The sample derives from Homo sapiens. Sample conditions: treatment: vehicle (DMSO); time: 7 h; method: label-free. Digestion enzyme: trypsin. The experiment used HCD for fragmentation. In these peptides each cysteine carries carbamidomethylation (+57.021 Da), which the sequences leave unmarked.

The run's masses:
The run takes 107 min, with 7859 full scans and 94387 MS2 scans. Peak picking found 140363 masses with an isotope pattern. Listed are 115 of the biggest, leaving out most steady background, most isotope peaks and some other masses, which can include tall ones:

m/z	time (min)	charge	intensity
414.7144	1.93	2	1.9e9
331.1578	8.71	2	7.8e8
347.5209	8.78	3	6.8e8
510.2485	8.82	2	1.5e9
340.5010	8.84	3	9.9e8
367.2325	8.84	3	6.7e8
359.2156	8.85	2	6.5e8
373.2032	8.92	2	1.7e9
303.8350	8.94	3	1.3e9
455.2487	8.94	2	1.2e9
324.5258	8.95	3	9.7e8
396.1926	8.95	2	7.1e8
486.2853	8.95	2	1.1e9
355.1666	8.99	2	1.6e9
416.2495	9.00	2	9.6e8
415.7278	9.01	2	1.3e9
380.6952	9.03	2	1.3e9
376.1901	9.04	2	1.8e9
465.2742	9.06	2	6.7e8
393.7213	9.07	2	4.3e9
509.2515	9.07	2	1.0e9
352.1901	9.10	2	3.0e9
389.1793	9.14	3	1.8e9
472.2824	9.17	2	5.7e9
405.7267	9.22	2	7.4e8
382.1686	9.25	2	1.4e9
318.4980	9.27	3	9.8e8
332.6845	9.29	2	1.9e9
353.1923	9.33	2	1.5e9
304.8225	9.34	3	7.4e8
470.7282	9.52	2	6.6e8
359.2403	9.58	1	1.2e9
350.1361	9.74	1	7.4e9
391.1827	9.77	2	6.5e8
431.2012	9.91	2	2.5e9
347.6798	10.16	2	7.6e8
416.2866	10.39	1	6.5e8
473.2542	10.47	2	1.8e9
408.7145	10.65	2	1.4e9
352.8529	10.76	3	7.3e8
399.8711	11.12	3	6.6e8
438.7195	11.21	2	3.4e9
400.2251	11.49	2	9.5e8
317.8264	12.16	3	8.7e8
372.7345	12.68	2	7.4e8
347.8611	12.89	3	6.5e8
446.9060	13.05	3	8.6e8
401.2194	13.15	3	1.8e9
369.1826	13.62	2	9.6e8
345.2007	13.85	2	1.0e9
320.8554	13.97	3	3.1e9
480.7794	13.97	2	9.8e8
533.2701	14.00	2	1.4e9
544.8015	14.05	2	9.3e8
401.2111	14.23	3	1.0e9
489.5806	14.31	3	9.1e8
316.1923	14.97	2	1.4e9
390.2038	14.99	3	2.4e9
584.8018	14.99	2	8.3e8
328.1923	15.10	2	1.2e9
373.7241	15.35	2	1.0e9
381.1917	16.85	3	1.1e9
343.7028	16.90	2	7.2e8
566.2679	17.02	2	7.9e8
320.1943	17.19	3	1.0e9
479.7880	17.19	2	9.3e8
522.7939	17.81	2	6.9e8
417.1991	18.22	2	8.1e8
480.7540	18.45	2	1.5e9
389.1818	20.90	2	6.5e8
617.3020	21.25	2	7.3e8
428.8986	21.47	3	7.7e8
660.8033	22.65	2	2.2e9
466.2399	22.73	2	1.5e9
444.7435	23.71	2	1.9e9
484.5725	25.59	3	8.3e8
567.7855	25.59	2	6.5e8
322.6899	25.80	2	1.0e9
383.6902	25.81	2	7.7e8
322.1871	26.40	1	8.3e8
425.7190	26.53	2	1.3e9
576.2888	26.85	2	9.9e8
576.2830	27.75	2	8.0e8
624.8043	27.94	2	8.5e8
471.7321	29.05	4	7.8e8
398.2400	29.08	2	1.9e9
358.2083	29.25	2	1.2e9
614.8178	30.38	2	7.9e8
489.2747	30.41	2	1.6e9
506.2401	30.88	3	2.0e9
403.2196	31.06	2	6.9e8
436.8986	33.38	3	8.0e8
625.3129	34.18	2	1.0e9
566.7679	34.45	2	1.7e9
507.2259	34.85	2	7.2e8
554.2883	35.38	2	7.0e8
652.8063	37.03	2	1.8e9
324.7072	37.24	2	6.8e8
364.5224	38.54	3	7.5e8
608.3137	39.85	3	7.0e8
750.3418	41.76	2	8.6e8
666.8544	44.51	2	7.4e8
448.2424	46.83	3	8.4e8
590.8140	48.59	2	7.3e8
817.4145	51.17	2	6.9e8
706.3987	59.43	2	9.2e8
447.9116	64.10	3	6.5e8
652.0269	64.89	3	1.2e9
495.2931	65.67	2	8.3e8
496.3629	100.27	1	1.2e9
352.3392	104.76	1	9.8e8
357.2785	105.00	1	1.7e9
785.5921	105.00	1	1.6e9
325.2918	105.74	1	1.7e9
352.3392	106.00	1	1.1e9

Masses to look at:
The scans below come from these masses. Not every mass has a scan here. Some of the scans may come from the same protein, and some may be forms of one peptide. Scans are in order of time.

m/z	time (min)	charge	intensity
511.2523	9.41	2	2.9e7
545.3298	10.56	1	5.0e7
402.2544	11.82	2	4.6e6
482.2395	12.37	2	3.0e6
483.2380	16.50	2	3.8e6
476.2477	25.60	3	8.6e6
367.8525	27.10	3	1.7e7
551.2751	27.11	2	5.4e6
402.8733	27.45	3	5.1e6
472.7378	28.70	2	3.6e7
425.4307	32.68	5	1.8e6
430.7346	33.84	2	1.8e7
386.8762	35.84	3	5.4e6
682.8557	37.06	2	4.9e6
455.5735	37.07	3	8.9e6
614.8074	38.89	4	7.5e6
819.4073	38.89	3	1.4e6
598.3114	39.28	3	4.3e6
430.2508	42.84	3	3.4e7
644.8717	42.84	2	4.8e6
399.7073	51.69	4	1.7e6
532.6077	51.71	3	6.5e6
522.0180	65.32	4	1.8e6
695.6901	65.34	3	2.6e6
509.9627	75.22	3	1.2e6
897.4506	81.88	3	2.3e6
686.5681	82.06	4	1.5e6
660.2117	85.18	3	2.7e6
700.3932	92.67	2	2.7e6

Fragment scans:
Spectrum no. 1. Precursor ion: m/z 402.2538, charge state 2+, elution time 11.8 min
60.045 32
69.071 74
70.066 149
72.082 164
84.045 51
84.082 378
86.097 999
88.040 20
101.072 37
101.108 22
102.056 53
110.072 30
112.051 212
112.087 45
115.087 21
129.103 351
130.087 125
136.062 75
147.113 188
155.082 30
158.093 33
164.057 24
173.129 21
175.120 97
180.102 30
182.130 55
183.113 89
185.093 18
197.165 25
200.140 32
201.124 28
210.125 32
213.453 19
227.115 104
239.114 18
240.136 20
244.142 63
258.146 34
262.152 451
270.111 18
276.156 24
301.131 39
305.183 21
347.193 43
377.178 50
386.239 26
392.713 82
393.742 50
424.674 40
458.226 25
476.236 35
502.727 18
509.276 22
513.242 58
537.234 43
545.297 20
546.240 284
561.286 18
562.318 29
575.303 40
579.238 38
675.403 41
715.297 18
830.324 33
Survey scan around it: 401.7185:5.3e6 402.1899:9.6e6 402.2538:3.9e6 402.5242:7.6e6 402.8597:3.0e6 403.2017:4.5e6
Leading candidate: KITGKEK
How sure: 60%
Also possible: none of these, probability 40%
Peak labels: 84.045 [imm E-18] | 84.082 [imm K-17] | 86.097 [imm L/I] | 101.108 [a1] | 102.056 [imm E] | 129.103 [y1-18] | 130.087 [y1-17] | 147.113 [y1] | 258.146 [y2-18] | 276.156 [y2] | 386.239 [y3-18] | 393.742 [parent-17^2] | 545.297 [y5-17] | 562.318 [y5] | 675.403 [y6]

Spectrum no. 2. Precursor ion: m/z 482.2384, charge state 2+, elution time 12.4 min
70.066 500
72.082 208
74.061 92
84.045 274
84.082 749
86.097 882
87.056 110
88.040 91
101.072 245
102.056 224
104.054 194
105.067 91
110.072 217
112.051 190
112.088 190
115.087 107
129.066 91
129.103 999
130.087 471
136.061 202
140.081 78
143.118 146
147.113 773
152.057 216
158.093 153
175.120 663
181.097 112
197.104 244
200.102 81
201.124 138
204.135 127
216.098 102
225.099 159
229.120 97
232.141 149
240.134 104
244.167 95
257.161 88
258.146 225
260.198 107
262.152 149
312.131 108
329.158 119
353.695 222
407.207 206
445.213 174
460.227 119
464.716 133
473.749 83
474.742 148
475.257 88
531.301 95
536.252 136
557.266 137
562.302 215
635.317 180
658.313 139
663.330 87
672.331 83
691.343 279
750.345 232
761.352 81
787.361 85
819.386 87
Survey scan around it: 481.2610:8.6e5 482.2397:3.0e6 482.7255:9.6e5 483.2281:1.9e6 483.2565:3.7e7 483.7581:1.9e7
Leading candidate: GRDVETMR
How sure: 99%
From: Importin subunit alpha-4 (KPNA3, O00505)
Peak labels: 72.082 [imm V] | 74.061 [imm T] | 84.045 [imm E-18] | 88.040 [imm D] | 102.056 [imm E] | 104.054 [imm M] | 112.088 [imm R-17] | 158.093 [y1-17] | 175.120 [y1] | 197.104 [b2-17] | 312.131 [b3-17] | 329.158 [b3] | 407.207 [y3] | 445.213 [y7-17^2] | 536.252 [y4] | 557.266 [b5] | 635.317 [y5] | 658.313 [b6] | 750.345 [y6]

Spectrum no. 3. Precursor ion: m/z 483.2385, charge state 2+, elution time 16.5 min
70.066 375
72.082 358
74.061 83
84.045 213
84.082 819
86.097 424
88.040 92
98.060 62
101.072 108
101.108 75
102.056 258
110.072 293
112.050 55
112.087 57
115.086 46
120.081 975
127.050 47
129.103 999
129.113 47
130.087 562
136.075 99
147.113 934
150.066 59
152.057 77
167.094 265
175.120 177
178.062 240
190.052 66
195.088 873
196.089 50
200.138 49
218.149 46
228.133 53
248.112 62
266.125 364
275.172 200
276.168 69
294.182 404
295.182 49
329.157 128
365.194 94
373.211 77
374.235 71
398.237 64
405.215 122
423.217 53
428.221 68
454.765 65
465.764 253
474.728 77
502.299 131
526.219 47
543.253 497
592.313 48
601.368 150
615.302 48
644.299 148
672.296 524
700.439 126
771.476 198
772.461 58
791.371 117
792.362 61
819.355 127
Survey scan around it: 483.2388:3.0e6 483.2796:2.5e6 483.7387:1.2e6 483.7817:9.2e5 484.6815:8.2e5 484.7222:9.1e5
Leading candidate: RGDVDEFK
How sure: 99%
From: Protein FAM118B (FAM118B, Q9BPY3)
Peak labels: 72.082 [imm V] | 84.045 [imm E-18] | 84.082 [imm K-17] | 88.040 [imm D] | 101.108 [imm K] | 102.056 [imm E] | 112.087 [imm R-17] | 120.081 [imm F] | 129.103 [y1-18] | 129.113 [a1] | 130.087 [y1-17] | 147.113 [y1] | 276.168 [y2-18] | 294.182 [y2] | 329.157 [b3] | 405.215 [y3-18] | 423.217 [y3] | 428.221 [b4] | 474.728 [parent-17^2] | 526.219 [b5-17] | 543.253 [b5] | 644.299 [a6] | 672.296 [b6] | 791.371 [y7-18] | 819.355 [b7]
Probable second peptide in the scan: GHAVVGAVGAK [z=2] - 195.088 [b2] | 218.149 [y2] | 266.125 [b3] | 275.172 [y3] | 365.194 [b4] | 502.299 [y6] | 601.368 [y7] | 700.439 [y8] | 771.476 [y9]

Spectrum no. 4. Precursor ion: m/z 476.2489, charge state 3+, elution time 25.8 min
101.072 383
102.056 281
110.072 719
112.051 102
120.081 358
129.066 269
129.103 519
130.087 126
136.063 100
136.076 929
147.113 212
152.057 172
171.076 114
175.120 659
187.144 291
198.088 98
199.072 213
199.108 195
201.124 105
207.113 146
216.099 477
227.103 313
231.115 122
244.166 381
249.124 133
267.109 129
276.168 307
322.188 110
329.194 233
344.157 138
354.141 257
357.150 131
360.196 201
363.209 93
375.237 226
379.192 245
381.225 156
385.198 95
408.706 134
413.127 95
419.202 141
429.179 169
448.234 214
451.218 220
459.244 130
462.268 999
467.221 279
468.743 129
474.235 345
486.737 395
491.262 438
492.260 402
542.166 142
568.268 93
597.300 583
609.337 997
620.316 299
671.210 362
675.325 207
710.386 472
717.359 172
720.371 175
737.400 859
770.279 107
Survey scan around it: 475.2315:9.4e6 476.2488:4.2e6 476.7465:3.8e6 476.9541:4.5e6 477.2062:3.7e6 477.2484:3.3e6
Leading candidate: KFSQPELSEHPK
How sure: 99%
From: PML-RARA-regulated adapter molecule 1 (PRAM1, Q96QH2)
Peak labels: 101.072 [imm Q] | 102.056 [imm E] | 110.072 [imm H] | 120.081 [imm F] | 129.103 [y1-18] | 130.087 [y1-17] | 147.113 [y1] | 244.166 [y2] | 276.168 [b2] | 354.141 [internal SEH] | 381.225 [y3] | 459.244 [b8^2] | 468.743 [y8^2] | 474.235 [b4-17] | 491.262 [b4] | 492.260 [y4-18] | 597.300 [y5] | 710.386 [y6] | 717.359 [b6]
Probable second peptide in the scan: DCHEEVYAGSHQYPGR [z=4] - 175.120 [y1] | 329.194 [y3] | 413.127 [b3] | 542.166 [b4] | 620.316 [y5] | 671.210 [b5] | 770.279 [b6]

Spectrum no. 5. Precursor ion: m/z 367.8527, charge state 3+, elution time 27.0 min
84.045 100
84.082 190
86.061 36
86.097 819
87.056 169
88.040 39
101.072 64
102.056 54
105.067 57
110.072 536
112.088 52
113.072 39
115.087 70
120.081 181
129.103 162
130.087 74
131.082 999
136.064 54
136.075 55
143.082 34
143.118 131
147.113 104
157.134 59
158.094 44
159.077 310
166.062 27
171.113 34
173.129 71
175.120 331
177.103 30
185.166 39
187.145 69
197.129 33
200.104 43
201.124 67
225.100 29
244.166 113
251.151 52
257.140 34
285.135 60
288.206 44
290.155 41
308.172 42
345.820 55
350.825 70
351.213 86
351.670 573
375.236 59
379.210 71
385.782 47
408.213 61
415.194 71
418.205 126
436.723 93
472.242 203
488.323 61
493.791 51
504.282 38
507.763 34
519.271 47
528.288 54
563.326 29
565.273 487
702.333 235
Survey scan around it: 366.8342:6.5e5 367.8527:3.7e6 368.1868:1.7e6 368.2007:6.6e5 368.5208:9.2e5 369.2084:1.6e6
Leading candidate: SAAGLHFQDR
How sure: 99%
From: PML-RARA-regulated adapter molecule 1 (PRAM1, Q96QH2)
Peak labels: 84.045 [imm Q-17] | 86.097 [imm L/I] | 88.040 [imm D] | 101.072 [imm Q] | 110.072 [imm H] | 112.088 [imm R-17] | 115.087 [internal AA-28] | 120.081 [imm F] | 131.082 [a2] | 143.082 [internal AA] | 143.118 [internal GL-28] | 158.094 [y1-17] | 159.077 [b2] | 171.113 [internal GL] | 175.120 [y1] | 200.104 [internal AAG] | 251.151 [internal LH] | 257.140 [internal HF-28] | 285.135 [internal HF] | 308.172 [internal GLH] | 351.670 [y5^2] | 379.210 [internal AGLH] | 408.213 [y6^2] | 418.205 [y3] | 436.723 [y7^2] | 472.242 [y8^2] | 507.763 [y9^2] | 519.271 [b6-18] | 565.273 [y4] | 702.333 [y5]

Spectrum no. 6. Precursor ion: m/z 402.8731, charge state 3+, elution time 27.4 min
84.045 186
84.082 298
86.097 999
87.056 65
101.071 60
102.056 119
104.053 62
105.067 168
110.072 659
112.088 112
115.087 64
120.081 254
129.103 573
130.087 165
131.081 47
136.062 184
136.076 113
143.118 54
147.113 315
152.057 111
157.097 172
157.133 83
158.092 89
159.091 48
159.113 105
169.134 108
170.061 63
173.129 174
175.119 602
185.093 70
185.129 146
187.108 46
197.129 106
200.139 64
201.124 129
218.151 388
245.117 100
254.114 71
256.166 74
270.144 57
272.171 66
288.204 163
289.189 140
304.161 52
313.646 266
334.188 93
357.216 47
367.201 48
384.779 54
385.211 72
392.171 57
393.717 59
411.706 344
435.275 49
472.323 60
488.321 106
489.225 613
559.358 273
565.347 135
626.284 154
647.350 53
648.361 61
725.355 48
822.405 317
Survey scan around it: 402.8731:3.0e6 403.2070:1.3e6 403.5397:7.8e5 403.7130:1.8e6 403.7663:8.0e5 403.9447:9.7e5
Leading candidate: PSSIPVHPCGR
How sure: 99%
From: Pseudouridylate synthase RPUSD2 (RPUSD2, Q8IZ73)
Peak labels: 86.097 [imm L/I] | 110.072 [imm H] | 112.088 [imm R-17] | 157.097 [a2] | 158.092 [y1-17] | 169.134 [internal PV-28] | 173.129 [internal SI-28] | 175.119 [y1] | 185.093 [b2] | 197.129 [internal PV] | 201.124 [internal SI] | 245.117 [y4^2] | 254.114 [b3-18] | 313.646 [y5^2] | 334.188 [internal PVH] | 357.216 [a4] | 367.201 [b4-18] | 385.211 [b4] | 392.171 [y3] | 411.706 [y7^2] | 489.225 [y4] | 626.284 [y5] | 725.355 [y6] | 822.405 [y7]

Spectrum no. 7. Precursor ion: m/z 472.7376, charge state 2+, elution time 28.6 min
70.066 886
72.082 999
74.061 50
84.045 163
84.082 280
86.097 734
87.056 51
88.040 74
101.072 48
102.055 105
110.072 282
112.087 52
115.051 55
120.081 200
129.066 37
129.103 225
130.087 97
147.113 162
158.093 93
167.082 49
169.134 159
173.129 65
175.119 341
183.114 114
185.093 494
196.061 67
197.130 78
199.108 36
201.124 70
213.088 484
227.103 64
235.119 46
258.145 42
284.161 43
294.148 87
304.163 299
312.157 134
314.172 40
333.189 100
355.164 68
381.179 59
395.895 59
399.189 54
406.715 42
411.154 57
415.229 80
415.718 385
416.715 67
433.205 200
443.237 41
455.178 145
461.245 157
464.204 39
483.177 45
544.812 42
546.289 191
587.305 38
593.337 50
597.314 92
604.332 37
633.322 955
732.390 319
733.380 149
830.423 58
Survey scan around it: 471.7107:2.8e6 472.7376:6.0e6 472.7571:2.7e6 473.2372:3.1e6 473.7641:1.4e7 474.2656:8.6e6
Leading candidate: DPVSIEER
How sure: 99%
From: Eukaryotic translation initiation factor 3 subunit B (EIF3B, P55884)
Peak labels: 70.066 [imm P] | 72.082 [imm V] | 84.045 [imm E-18] | 86.097 [imm L/I] | 88.040 [a1] | 102.055 [imm E] | 112.087 [imm R-17] | 158.093 [y1-17] | 169.134 [internal PV-28] | 173.129 [internal SI-28] | 175.119 [y1] | 183.114 [internal SI-18] | 185.093 [a2] | 197.130 [internal PV] | 201.124 [internal SI] | 213.088 [b2] | 284.161 [a3] | 294.148 [b3-18] | 304.163 [y2] | 312.157 [b3] | 381.179 [b4-18] | 399.189 [b4] | 406.715 [y7-17^2] | 415.229 [y7^2] | 433.205 [y3] | 546.289 [y4] | 633.322 [y5] | 732.390 [y6]

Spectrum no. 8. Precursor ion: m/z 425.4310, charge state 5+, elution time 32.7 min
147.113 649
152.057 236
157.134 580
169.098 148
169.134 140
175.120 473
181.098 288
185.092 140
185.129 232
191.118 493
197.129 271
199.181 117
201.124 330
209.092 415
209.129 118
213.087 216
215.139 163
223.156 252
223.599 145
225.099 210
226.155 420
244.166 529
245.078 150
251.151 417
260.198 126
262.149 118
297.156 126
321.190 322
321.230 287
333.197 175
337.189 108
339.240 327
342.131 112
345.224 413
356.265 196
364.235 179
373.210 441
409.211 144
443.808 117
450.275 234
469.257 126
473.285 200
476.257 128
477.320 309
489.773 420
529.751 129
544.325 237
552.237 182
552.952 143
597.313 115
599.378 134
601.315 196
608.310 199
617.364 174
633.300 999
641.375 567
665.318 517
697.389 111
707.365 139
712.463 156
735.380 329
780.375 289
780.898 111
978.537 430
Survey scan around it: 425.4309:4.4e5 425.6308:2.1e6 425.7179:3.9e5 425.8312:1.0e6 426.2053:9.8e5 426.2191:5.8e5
Leading candidate: KPLQPDELSHPARPPSEPK
How sure: 90%
From: PML-RARA-regulated adapter molecule 1 (PRAM1, Q96QH2)
Peak labels: 147.113 [y1] | 209.129 [b2-17] | 226.155 [b2] | 244.166 [y2] | 321.230 [b3-18] | 339.240 [b3] | 342.131 [internal PDE] | 373.210 [y3] | 450.275 [b4-17] | 489.773 [y9^2] | 552.952 [y15^3] | 978.537 [y9]
Probable second peptide in the scan: HLILPEK [z=2] - 251.151 [b2] | 364.235 [b3] | 477.320 [b4] | 599.378 [y5] | 712.463 [y6]

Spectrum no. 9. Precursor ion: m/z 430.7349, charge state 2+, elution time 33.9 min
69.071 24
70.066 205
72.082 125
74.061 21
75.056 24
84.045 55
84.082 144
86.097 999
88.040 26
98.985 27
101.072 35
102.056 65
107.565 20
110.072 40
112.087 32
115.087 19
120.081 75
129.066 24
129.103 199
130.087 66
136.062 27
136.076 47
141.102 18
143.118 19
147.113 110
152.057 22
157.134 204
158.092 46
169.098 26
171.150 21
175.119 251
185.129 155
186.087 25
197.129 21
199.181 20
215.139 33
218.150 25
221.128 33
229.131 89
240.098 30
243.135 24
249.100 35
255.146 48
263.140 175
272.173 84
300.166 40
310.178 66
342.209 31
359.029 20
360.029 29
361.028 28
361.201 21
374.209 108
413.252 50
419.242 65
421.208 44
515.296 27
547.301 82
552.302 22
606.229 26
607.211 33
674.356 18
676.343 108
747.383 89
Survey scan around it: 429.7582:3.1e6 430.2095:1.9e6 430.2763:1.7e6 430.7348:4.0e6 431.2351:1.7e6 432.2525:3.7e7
Leading candidate: LAEQFPR
How sure: 99%
From: Transcription factor BTF3 homolog 4 (BTF3L4, Q96K17)
Peak labels: 70.066 [imm P] | 84.045 [imm E-18] | 86.097 [imm L/I] | 101.072 [imm Q] | 102.056 [imm E] | 112.087 [imm R-17] | 120.081 [imm F] | 157.134 [a2] | 158.092 [y1-17] | 175.119 [y1] | 185.129 [b2] | 255.146 [y2-17] | 272.173 [y2] | 419.242 [y3] | 547.301 [y4] | 676.343 [y5] | 747.383 [y6]

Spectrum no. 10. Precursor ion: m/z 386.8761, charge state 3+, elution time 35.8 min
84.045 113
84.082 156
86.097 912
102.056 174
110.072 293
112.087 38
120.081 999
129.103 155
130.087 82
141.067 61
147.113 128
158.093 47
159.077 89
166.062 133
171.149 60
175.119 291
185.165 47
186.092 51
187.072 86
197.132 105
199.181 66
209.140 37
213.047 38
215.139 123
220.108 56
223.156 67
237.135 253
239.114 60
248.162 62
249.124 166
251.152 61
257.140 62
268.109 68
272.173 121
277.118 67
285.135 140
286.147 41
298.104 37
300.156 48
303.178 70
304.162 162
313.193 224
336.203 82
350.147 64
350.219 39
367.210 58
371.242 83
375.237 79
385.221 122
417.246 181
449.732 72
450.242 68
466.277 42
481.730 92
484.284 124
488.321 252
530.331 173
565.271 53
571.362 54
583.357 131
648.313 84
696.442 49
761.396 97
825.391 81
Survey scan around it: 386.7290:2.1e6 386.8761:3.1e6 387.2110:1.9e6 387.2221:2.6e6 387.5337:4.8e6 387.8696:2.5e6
Leading candidate: FEGEIVVHTK
How sure: 99%
From: PML-RARA-regulated adapter molecule 1 (PRAM1, Q96QH2)
Peak labels: 84.045 [imm E-18] | 84.082 [imm K-17] | 86.097 [imm L/I] | 102.056 [imm E] | 110.072 [imm H] | 120.081 [imm F] | 129.103 [y1-18] | 130.087 [y1-17] | 147.113 [y1] | 248.162 [y2] | 249.124 [a2] | 277.118 [b2] | 300.156 [internal GEI] | 336.203 [internal VVH] | 367.210 [y3-18] | 385.221 [y3] | 466.277 [y4-18] | 484.284 [y4] | 583.357 [y5] | 696.442 [y6]

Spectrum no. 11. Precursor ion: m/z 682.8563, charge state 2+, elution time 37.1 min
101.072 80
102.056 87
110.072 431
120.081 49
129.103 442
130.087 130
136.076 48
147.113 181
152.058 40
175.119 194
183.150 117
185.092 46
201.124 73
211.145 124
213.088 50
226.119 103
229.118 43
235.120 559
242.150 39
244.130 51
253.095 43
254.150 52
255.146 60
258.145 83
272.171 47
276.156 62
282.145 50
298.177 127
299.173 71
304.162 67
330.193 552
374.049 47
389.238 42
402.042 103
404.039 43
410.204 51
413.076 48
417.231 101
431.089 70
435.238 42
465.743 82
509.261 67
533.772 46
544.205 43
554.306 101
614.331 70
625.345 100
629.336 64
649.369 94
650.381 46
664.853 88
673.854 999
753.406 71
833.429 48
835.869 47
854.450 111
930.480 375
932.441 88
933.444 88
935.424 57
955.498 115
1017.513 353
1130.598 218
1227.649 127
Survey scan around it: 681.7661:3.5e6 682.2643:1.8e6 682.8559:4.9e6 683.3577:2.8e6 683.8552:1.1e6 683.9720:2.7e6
Leading candidate: HPLSPGFGAAGTPR
How sure: 99%
From: PML-RARA-regulated adapter molecule 1 (PRAM1, Q96QH2)
Peak labels: 110.072 [imm H] | 120.081 [imm F] | 175.119 [y1] | 183.150 [internal PL-28] | 185.092 [internal SP] | 201.124 [internal LS] | 211.145 [internal PL] | 235.120 [b2] | 255.146 [y2-17] | 272.171 [y2] | 298.177 [internal PLS] | 330.193 [b3-18] | 435.238 [b4] | 465.743 [y10^2] | 509.261 [y11^2] | 554.306 [y6-18] | 614.331 [y13^2] | 629.336 [y7] | 673.854 [parent-18^2] | 833.429 [y9] | 930.480 [y10] | 1017.513 [y11] | 1130.598 [y12] | 1227.649 [y13]

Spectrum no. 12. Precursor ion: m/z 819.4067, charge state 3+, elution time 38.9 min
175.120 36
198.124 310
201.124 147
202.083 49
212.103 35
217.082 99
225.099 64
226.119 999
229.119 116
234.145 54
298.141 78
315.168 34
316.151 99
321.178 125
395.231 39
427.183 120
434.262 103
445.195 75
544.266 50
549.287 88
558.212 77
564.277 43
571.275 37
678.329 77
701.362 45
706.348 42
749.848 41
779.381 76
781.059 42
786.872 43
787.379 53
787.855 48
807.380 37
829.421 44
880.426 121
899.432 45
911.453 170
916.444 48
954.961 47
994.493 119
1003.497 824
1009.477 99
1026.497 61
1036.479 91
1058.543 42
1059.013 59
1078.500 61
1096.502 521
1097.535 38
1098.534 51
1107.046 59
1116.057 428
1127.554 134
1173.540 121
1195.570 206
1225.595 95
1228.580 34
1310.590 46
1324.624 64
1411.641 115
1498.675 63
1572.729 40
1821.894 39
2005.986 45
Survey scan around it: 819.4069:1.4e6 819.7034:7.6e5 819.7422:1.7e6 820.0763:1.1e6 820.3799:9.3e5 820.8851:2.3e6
Leading candidate: PQPQPSPLLSTHHTQEEDISSK
How sure: 99%
From: DNA excision repair protein ERCC-6-like (ERCC6L, Q2NKX8)
Peak labels: 198.124 [a2] | 201.124 [internal LS] | 226.119 [b2] | 229.119 [internal DI] | 234.145 [y2] | 298.141 [internal DIS-18] | 316.151 [internal DIS] | 321.178 [y3] | 395.231 [internal PSPL] | 434.262 [y4] | 445.195 [internal EDIS] | 549.287 [y5] | 678.329 [y6] | 749.848 [y13^2] | 807.380 [y7] | 911.453 [y16^2] | 954.961 [y17^2] | 994.493 [y18-18^2] | 1003.497 [y18^2] | 1036.479 [y9] | 1059.013 [y19-17^2] | 1107.046 [y20-18^2] | 1116.057 [y20^2] | 1173.540 [y10] | 1310.590 [y11] | 1411.641 [y12] | 1498.675 [y13] | 1821.894 [y16] | 2005.986 [y18]

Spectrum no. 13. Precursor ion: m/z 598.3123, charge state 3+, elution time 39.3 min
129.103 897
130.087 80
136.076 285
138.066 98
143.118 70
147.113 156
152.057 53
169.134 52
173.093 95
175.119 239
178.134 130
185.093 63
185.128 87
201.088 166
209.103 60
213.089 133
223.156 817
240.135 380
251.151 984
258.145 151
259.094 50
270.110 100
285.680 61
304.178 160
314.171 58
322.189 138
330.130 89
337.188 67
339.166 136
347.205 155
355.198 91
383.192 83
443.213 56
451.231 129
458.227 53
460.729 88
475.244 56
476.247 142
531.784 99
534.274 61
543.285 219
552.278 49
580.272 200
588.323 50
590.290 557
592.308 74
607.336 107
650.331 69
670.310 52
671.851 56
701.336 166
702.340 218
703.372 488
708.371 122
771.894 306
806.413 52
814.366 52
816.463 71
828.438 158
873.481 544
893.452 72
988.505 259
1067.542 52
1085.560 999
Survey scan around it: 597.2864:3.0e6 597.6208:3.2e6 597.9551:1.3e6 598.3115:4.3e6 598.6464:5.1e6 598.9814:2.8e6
Leading candidate: HLAEEKPDGLINEATR
How sure: 99%
From: Zinc-regulated GTPase metalloprotein activator 1B (ZNG1B, Q8IUF1)
Peak labels: 173.093 [internal AT] | 175.119 [y1] | 185.093 [internal PD-28] | 185.128 [internal LA] | 201.088 [internal AE] | 213.089 [internal PD] | 223.156 [a2] | 240.135 [internal EK-18] | 251.151 [b2] | 258.145 [internal EK] | 259.094 [internal EE] | 270.110 [internal PDG] | 304.178 [b3-18] | 314.171 [internal LAE] | 322.189 [b3] | 330.130 [internal AEE] | 337.188 [internal EKP-18] | 347.205 [y3] | 355.198 [internal EKP] | 383.192 [internal PDGL] | 443.213 [internal LAEE] | 451.231 [b4] | 458.227 [internal AEEK] | 460.729 [b8^2] | 476.247 [y4] | 534.274 [y10-18^2] | 543.285 [y10^2] | 552.278 [a5] | 580.272 [b5] | 590.290 [y5] | 592.308 [parent-18^3] | 607.336 [y11^2] | 650.331 [b12-18^2] | 671.851 [y12^2] | 703.372 [y6] | 708.371 [b6] | 771.894 [y14^2] | 816.463 [y7] | 828.438 [y15^2] | 873.481 [y8] | 988.505 [y9] | 1067.542 [y10-18] | 1085.560 [y10]

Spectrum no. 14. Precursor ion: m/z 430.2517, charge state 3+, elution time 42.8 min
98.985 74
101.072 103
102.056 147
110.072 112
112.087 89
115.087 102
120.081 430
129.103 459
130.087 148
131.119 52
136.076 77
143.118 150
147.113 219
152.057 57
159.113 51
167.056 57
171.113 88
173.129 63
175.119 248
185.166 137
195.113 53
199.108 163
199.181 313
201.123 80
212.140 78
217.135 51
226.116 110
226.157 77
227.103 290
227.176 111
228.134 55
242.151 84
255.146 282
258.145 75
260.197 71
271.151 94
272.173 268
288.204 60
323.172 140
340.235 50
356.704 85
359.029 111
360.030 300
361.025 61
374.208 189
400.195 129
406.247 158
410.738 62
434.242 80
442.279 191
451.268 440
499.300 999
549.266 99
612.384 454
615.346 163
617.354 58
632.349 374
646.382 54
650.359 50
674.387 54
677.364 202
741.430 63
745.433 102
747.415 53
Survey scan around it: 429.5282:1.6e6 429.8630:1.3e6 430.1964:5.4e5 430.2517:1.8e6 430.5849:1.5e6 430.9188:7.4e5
Leading candidate: KPPQPELGGLPR
How sure: 99%
From: PML-RARA-regulated adapter molecule 1 (PRAM1, Q96QH2)
Peak labels: 101.072 [imm Q] | 102.056 [imm E] | 112.087 [imm R-17] | 175.119 [y1] | 217.135 [b4-18^2] | 226.157 [b2] | 228.134 [internal LGG] | 255.146 [y2-17] | 272.173 [y2] | 323.172 [internal PPQ] | 410.738 [y8-18^2] | 434.242 [b4-17] | 442.279 [y4] | 451.268 [b4] | 499.300 [y5] | 549.266 [internal PPQPE] | 612.384 [y6] | 677.364 [b6] | 741.430 [y7]

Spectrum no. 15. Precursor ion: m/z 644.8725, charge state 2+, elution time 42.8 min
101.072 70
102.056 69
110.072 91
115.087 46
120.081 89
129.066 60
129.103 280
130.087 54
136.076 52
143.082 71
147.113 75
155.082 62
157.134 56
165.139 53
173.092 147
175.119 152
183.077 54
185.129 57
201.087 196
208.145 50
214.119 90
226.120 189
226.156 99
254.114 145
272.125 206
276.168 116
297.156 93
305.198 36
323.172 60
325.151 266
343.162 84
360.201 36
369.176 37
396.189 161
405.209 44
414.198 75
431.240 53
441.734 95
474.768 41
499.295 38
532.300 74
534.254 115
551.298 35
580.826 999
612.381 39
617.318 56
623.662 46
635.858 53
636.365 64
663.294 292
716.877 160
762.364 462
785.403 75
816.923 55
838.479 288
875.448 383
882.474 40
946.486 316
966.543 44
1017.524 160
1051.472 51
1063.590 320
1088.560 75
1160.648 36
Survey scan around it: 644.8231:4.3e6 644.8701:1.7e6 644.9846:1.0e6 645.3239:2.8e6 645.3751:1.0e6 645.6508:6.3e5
The same neutral mass as scan 14, at another charge and at about the same time. The peaks in common include scan 14's b2, y1, y5 and y6.
Leading candidate: KPPQPELGGLPR
How sure: 99%
From: PML-RARA-regulated adapter molecule 1 (PRAM1, Q96QH2)
Peak labels: 101.072 [imm Q] | 102.056 [imm E] | 175.119 [y1] | 208.145 [b2-18] | 226.156 [b2] | 305.198 [b3-18] | 323.172 [internal PPQ] | 474.768 [y9-18^2] | 499.295 [y5] | 532.300 [y10^2] | 580.826 [y11^2] | 612.381 [y6] | 635.858 [parent-18^2] | 636.365 [parent-17^2] | 838.479 [y8] | 966.543 [y9] | 1063.590 [y10] | 1160.648 [y11]
Probable second peptide in the scan: EAAAALVEEETR [z=2] - 201.087 [b2] | 272.125 [b3] | 276.168 [y2] | 343.162 [b4] | 405.209 [y3] | 414.198 [b5] | 534.254 [y4] | 663.294 [y5] | 762.364 [y6] | 875.448 [y7] | 946.486 [y8] | 1017.524 [y9] | 1088.560 [y10]

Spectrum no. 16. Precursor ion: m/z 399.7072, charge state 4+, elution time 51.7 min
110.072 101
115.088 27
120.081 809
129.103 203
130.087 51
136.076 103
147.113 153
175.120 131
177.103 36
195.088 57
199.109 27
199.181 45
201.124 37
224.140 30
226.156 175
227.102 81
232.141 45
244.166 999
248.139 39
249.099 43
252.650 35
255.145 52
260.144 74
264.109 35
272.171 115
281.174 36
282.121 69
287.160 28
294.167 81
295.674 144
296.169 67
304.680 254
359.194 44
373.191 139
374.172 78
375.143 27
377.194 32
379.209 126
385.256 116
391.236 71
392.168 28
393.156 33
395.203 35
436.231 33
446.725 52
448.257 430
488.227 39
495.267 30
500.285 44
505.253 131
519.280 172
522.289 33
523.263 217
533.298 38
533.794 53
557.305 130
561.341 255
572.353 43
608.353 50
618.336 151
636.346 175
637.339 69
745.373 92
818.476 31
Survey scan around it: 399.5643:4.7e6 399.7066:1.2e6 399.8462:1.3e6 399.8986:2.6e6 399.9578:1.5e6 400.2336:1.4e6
Leading candidate: RHPQPEFFGDLPR
How sure: 99%
From: PML-RARA-regulated adapter molecule 1 (PRAM1, Q96QH2)
Peak labels: 110.072 [imm H] | 120.081 [imm F] | 175.120 [y1] | 255.145 [y2-17] | 260.144 [b4^2] | 272.171 [y2] | 294.167 [b2] | 373.191 [b6^2] | 374.172 [internal PEF] | 385.256 [y3] | 395.203 [parent-18^4] | 446.725 [b7^2] | 500.285 [y4] | 519.280 [b4] | 557.305 [y5] | 745.373 [b6]
Probable second peptide in the scan: LQHGSILGFPK [z=3] - 147.113 [y1] | 244.166 [y2] | 379.209 [b3] | 391.236 [y3] | 436.231 [b4] | 448.257 [y4] | 523.263 [b5] | 561.341 [y5] | 636.346 [b6] | 818.476 [y8]

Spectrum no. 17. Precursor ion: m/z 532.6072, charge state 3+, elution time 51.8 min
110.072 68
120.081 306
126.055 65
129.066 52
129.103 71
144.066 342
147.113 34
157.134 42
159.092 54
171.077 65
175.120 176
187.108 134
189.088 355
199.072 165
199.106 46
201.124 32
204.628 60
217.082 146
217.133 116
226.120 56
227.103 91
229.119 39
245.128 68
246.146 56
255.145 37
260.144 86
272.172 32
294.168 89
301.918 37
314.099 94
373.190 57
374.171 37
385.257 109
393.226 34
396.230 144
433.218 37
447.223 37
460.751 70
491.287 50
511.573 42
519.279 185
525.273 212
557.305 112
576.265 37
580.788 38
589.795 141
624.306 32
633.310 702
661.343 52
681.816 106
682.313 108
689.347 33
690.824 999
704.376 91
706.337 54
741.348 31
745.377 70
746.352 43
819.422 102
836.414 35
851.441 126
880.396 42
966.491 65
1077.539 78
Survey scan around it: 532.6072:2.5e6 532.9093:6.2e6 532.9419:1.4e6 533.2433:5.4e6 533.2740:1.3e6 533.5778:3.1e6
The same neutral mass as scan 16, at another charge and at about the same time. Shared peaks include scan 16's b4, b4^2, b6, b6^2, y1, y2, y3 and y5.
Leading candidate: RHPQPEFFGDLPR
How sure: 99%
From: PML-RARA-regulated adapter molecule 1 (PRAM1, Q96QH2)
Peak labels: 110.072 [imm H] | 120.081 [imm F] | 175.120 [y1] | 187.108 [b3-18^2] | 255.145 [y2-17] | 260.144 [b4^2] | 272.172 [y2] | 294.168 [b2] | 373.190 [b6^2] | 374.171 [internal PEF] | 385.257 [y3] | 491.287 [a4] | 519.279 [b4] | 557.305 [y5] | 704.376 [y6] | 745.377 [b6] | 746.352 [internal PQPEFF] | 851.441 [y7] | 1077.539 [y9]

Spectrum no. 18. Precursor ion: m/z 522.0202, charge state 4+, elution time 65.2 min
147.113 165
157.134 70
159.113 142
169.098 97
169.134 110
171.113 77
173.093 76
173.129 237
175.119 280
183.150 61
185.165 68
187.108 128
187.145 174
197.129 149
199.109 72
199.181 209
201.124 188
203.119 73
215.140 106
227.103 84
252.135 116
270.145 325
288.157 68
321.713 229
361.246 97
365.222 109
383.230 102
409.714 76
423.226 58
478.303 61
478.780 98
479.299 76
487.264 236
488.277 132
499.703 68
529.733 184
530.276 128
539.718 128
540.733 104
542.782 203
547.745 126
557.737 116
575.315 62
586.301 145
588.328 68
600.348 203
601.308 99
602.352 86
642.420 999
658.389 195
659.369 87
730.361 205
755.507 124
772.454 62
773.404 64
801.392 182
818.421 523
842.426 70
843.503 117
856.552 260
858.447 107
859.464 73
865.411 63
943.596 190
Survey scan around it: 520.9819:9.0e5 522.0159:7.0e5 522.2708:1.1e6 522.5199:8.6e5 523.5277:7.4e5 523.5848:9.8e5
Leading candidate: RFPEAEALSPEQAAHYLR
How sure: 99%
From: DNA excision repair protein ERCC-6-like (ERCC6L, Q2NKX8)
Peak labels: 175.119 [y1] | 530.276 [b4] | 542.782 [y9^2] | 586.301 [y10^2] | 588.328 [y4] | 601.308 [b5] | 659.369 [y5] | 730.361 [b6] | 801.392 [b7] | 858.447 [y7]
Probable second peptide in the scan: VSTLPAITLK [z=2] - 147.113 [y1] | 187.108 [b2] | 288.157 [b3] | 361.246 [y3] | 642.420 [y6] | 755.507 [y7] | 856.552 [y8]

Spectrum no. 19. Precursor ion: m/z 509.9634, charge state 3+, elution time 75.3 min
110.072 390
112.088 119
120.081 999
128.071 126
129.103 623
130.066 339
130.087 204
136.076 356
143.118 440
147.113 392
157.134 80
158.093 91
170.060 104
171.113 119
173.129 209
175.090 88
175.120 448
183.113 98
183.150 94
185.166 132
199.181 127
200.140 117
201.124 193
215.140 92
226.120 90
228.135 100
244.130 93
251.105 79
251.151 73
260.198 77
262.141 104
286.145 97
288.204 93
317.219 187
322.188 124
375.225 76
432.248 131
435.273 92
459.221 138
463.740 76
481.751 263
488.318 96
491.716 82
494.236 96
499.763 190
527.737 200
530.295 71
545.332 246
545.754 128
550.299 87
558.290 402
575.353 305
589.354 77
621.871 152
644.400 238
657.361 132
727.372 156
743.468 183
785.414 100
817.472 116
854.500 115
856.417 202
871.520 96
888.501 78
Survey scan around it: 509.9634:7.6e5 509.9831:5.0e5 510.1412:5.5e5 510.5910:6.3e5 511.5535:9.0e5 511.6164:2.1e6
Leading candidate: KDSQVVQVVLDGLK
How sure: 99%
From: Importin subunit alpha-4 (KPNA3, O00505)
Peak labels: 129.103 [y1-18] | 130.087 [y1-17] | 147.113 [y1] | 226.120 [b2-18] | 244.130 [b2] | 260.198 [y2] | 317.219 [y3] | 432.248 [y4] | 459.221 [b4] | 530.295 [a5] | 545.332 [y5] | 558.290 [b5] | 644.400 [y6] | 657.361 [b6] | 743.468 [y7] | 785.414 [b7] | 854.500 [y8-17] | 871.520 [y8]

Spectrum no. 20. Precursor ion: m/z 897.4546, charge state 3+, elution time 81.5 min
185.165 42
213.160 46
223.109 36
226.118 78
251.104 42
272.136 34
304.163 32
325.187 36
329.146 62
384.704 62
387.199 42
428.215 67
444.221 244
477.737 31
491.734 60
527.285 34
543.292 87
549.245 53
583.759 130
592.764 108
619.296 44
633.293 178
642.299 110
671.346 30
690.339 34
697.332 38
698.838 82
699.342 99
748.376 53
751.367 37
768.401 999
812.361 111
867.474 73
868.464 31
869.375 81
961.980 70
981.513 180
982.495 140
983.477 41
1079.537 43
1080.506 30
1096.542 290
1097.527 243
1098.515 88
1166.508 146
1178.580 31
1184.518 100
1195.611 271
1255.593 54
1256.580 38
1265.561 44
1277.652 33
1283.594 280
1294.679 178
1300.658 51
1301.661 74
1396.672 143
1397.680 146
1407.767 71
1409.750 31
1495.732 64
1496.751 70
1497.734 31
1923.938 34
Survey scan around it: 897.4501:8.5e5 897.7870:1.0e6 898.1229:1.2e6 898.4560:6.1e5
Leading candidate: DRPQEADGIDSVIVVDNVPQVGPDR
How sure: 99%
From: Eukaryotic translation initiation factor 3 subunit B (EIF3B, P55884)
Peak labels: 185.165 [internal VI-28] | 213.160 [internal VI] | 226.118 [internal PQ] | 272.136 [b2] | 325.187 [internal VPQ] | 329.146 [internal QEA] | 384.704 [y7^2] | 387.199 [y3] | 428.215 [internal VVDN] | 444.221 [y4] | 491.734 [b9^2] | 543.292 [y5] | 549.245 [b10^2] | 583.759 [b11-18^2] | 592.764 [b11^2] | 633.293 [b12-18^2] | 642.299 [b12^2] | 671.346 [y6] | 697.332 [b6] | 698.838 [b13^2] | 699.342 [b13^2+i] | 748.376 [b14^2] | 751.367 [y7-17] | 768.401 [y7] | 812.361 [b7] | 867.474 [y8] | 869.375 [b8] | 961.980 [b18^2] | 981.513 [y9] | 1096.542 [y10] | 1166.508 [b11-18] | 1178.580 [y11-17] | 1184.518 [b11] | 1195.611 [y11] | 1255.593 [a12] | 1277.652 [y12-17] | 1283.594 [b12] | 1294.679 [y12] | 1396.672 [b13] | 1397.680 [b13+i] | 1407.767 [y13] | 1495.732 [b14]

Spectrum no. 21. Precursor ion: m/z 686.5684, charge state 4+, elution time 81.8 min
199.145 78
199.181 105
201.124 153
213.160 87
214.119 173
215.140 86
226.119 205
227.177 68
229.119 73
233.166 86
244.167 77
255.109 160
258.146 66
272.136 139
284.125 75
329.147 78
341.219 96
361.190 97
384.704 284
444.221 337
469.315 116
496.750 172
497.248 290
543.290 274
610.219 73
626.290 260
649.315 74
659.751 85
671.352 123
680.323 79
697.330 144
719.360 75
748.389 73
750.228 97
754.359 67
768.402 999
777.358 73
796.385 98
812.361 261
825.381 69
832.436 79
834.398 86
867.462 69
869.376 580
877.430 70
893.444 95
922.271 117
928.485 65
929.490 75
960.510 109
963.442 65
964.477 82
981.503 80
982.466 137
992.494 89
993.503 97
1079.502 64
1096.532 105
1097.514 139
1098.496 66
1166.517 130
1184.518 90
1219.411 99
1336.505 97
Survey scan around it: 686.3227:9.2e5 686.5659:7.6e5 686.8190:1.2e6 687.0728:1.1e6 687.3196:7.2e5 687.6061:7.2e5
Relative to scan 20, this peptide measures about 52.90 Da heavier. Recurring here: scan 20's y4, y5, y6, y7, y7^2, y8, y9 and y10. Shifted by that mass: that scan's b12 to 1336.505.
Leading candidate: DRPQEADGIDSVIVVDNVPQVGPDR with an iron(III) ion in place of three protons (+52.911 Da) (unlocalised)
How sure: 90%
From: Eukaryotic translation initiation factor 3 subunit B (EIF3B, P55884)
Peak labels: 199.145 [internal VV] | 213.160 [internal VI] | 214.119 [internal NV] | 226.119 [internal PQ] | 255.109 [b2-17] | 272.136 [b2] | 329.147 [internal QEA] | 384.704 [y7^2] | 444.221 [y4] | 497.248 [b4] | 543.290 [y5] | 610.219 [b11-18^2] | 626.290 [b5] | 659.751 [b12-18^2] | 671.352 [y6] | 697.330 [b6] | 768.402 [y7] | 812.361 [b7] | 867.462 [y8] | 869.376 [b8] | 964.477 [y9-17] | 981.503 [y9] | 982.466 [b9] | 1079.502 [y10-17] | 1096.532 [y10] | 1219.411 [b11-18] | 1336.505 [b12]

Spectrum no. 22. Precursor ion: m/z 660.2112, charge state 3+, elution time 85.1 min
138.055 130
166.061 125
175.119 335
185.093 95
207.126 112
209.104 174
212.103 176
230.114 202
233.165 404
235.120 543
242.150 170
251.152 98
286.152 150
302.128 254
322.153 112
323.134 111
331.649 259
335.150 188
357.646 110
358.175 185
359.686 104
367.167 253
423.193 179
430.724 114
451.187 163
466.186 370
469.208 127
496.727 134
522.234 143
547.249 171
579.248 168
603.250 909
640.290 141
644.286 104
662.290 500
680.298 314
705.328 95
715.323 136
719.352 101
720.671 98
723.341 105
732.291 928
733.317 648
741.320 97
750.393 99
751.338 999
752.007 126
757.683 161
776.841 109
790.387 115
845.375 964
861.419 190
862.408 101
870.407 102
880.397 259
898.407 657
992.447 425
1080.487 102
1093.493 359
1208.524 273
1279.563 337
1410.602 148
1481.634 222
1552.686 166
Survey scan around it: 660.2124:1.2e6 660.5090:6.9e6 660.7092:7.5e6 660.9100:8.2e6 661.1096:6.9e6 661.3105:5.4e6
Leading candidate: unknown

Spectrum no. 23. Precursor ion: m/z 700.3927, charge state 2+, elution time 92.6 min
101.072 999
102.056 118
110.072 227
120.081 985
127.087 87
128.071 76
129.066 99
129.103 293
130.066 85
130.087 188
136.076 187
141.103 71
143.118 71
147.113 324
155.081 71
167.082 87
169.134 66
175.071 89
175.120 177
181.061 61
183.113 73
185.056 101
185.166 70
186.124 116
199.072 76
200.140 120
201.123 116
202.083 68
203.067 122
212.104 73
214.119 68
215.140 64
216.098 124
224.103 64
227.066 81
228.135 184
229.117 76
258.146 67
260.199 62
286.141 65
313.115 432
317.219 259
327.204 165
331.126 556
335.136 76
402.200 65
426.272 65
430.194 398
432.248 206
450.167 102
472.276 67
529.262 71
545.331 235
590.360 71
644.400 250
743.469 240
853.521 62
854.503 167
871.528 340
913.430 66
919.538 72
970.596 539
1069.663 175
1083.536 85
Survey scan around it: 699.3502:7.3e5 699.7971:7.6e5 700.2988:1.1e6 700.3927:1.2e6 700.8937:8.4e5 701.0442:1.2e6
Compared with scan 19, the neutral mass is about 128.10 Da lighter. Recurring here: that scan's y1, y2, y3, y4, y5, y6, y7 and y8. Moved by the same mass: that scan's b4 to 331.126 (b3 here), b5 to 430.194 (b4 here), b6 to 529.262 (b5 here).
Leading candidate: DSQVVQVVLDGLK
How sure: 99%
From: Importin subunit alpha-4 (KPNA3, O00505)
Peak labels: 101.072 [imm Q] | 129.103 [y1-18] | 130.087 [y1-17] | 147.113 [y1] | 175.071 [a2] | 185.056 [b2-18] | 200.140 [internal QV-28] | 201.123 [internal LD-28] | 203.067 [b2] | 216.098 [internal SQ] | 228.135 [internal QV] | 229.117 [internal LD] | 260.199 [y2] | 286.141 [internal LDG] | 313.115 [b3-18] | 317.219 [y3] | 327.204 [internal QVV] | 331.126 [b3] | 402.200 [a4] | 426.272 [internal VVQV] | 430.194 [b4] | 432.248 [y4] | 529.262 [b5] | 545.331 [y5] | 590.360 [y11-18^2] | 644.400 [y6] | 743.469 [y7] | 853.521 [y8-18] | 854.503 [y8-17] | 871.528 [y8] | 970.596 [y9] | 1069.663 [y10]

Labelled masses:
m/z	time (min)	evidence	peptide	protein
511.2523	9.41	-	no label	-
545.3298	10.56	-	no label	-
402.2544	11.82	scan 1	KITGKEK (uncertain)	-
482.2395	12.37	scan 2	GRDVETMR	KPNA3
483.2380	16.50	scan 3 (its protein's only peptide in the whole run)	RGDVDEFK	FAM118B (rests on one peptide)
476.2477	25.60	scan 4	KFSQPELSEHPK	PRAM1
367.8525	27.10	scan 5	SAAGLHFQDR	PRAM1
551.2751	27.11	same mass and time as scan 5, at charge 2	SAAGLHFQDR	PRAM1
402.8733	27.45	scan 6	PSSIPVHPCGR	RPUSD2
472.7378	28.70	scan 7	DPVSIEER	EIF3B
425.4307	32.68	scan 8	KPLQPDELSHPARPPSEPK	PRAM1
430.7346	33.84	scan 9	LAEQFPR	BTF3L4
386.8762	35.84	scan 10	FEGEIVVHTK	PRAM1
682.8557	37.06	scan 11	HPLSPGFGAAGTPR	PRAM1
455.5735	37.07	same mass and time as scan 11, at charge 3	HPLSPGFGAAGTPR	PRAM1
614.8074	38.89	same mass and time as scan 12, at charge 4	PQPQPSPLLSTHHTQEEDISSK	ERCC6L
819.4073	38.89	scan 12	PQPQPSPLLSTHHTQEEDISSK	ERCC6L
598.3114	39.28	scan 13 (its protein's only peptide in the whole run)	HLAEEKPDGLINEATR	ZNG1B (rests on one peptide)
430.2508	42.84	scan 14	KPPQPELGGLPR	PRAM1
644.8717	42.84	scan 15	KPPQPELGGLPR	PRAM1
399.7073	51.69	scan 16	RHPQPEFFGDLPR	PRAM1
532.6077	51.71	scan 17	RHPQPEFFGDLPR	PRAM1
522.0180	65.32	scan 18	RFPEAEALSPEQAAHYLR	ERCC6L
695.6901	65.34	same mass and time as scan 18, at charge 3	RFPEAEALSPEQAAHYLR	ERCC6L
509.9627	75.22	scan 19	KDSQVVQVVLDGLK	KPNA3
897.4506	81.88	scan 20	DRPQEADGIDSVIVVDNVPQVGPDR	EIF3B
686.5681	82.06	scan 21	DRPQEADGIDSVIVVDNVPQVGPDR, carrying an iron(III) ion in place of three protons (+52.911 Da) at an undetermined site	EIF3B
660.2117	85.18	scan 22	no label	-
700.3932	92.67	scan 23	DSQVVQVVLDGLK	KPNA3

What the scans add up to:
- Scans 2, 19 and 23: 3 peptides of Importin subunit alpha-4 (KPNA3, O00505). These scans cover residues 19-26 and 423-436 of its 521 residues.
- Scans 4, 5, 8, 10, 11, 14, 15, 16 and 17: 7 peptides of PML-RARA-regulated adapter molecule 1 (PRAM1, Q96QH2). These scans cover residues 46-57, 166-184, 320-331, 368-380, 404-417, 484-493 and 582-591 of its 670 residues.
- Scans 7, 20 and 21: 2 peptides of Eukaryotic translation initiation factor 3 subunit B (EIF3B, P55884). These scans cover residues 175-199 and 325-332 of its 814 residues.
- Scans 12 and 18: 2 peptides of DNA excision repair protein ERCC-6-like (ERCC6L, Q2NKX8). These scans cover residues 6-23 and 750-771 of its 1250 residues.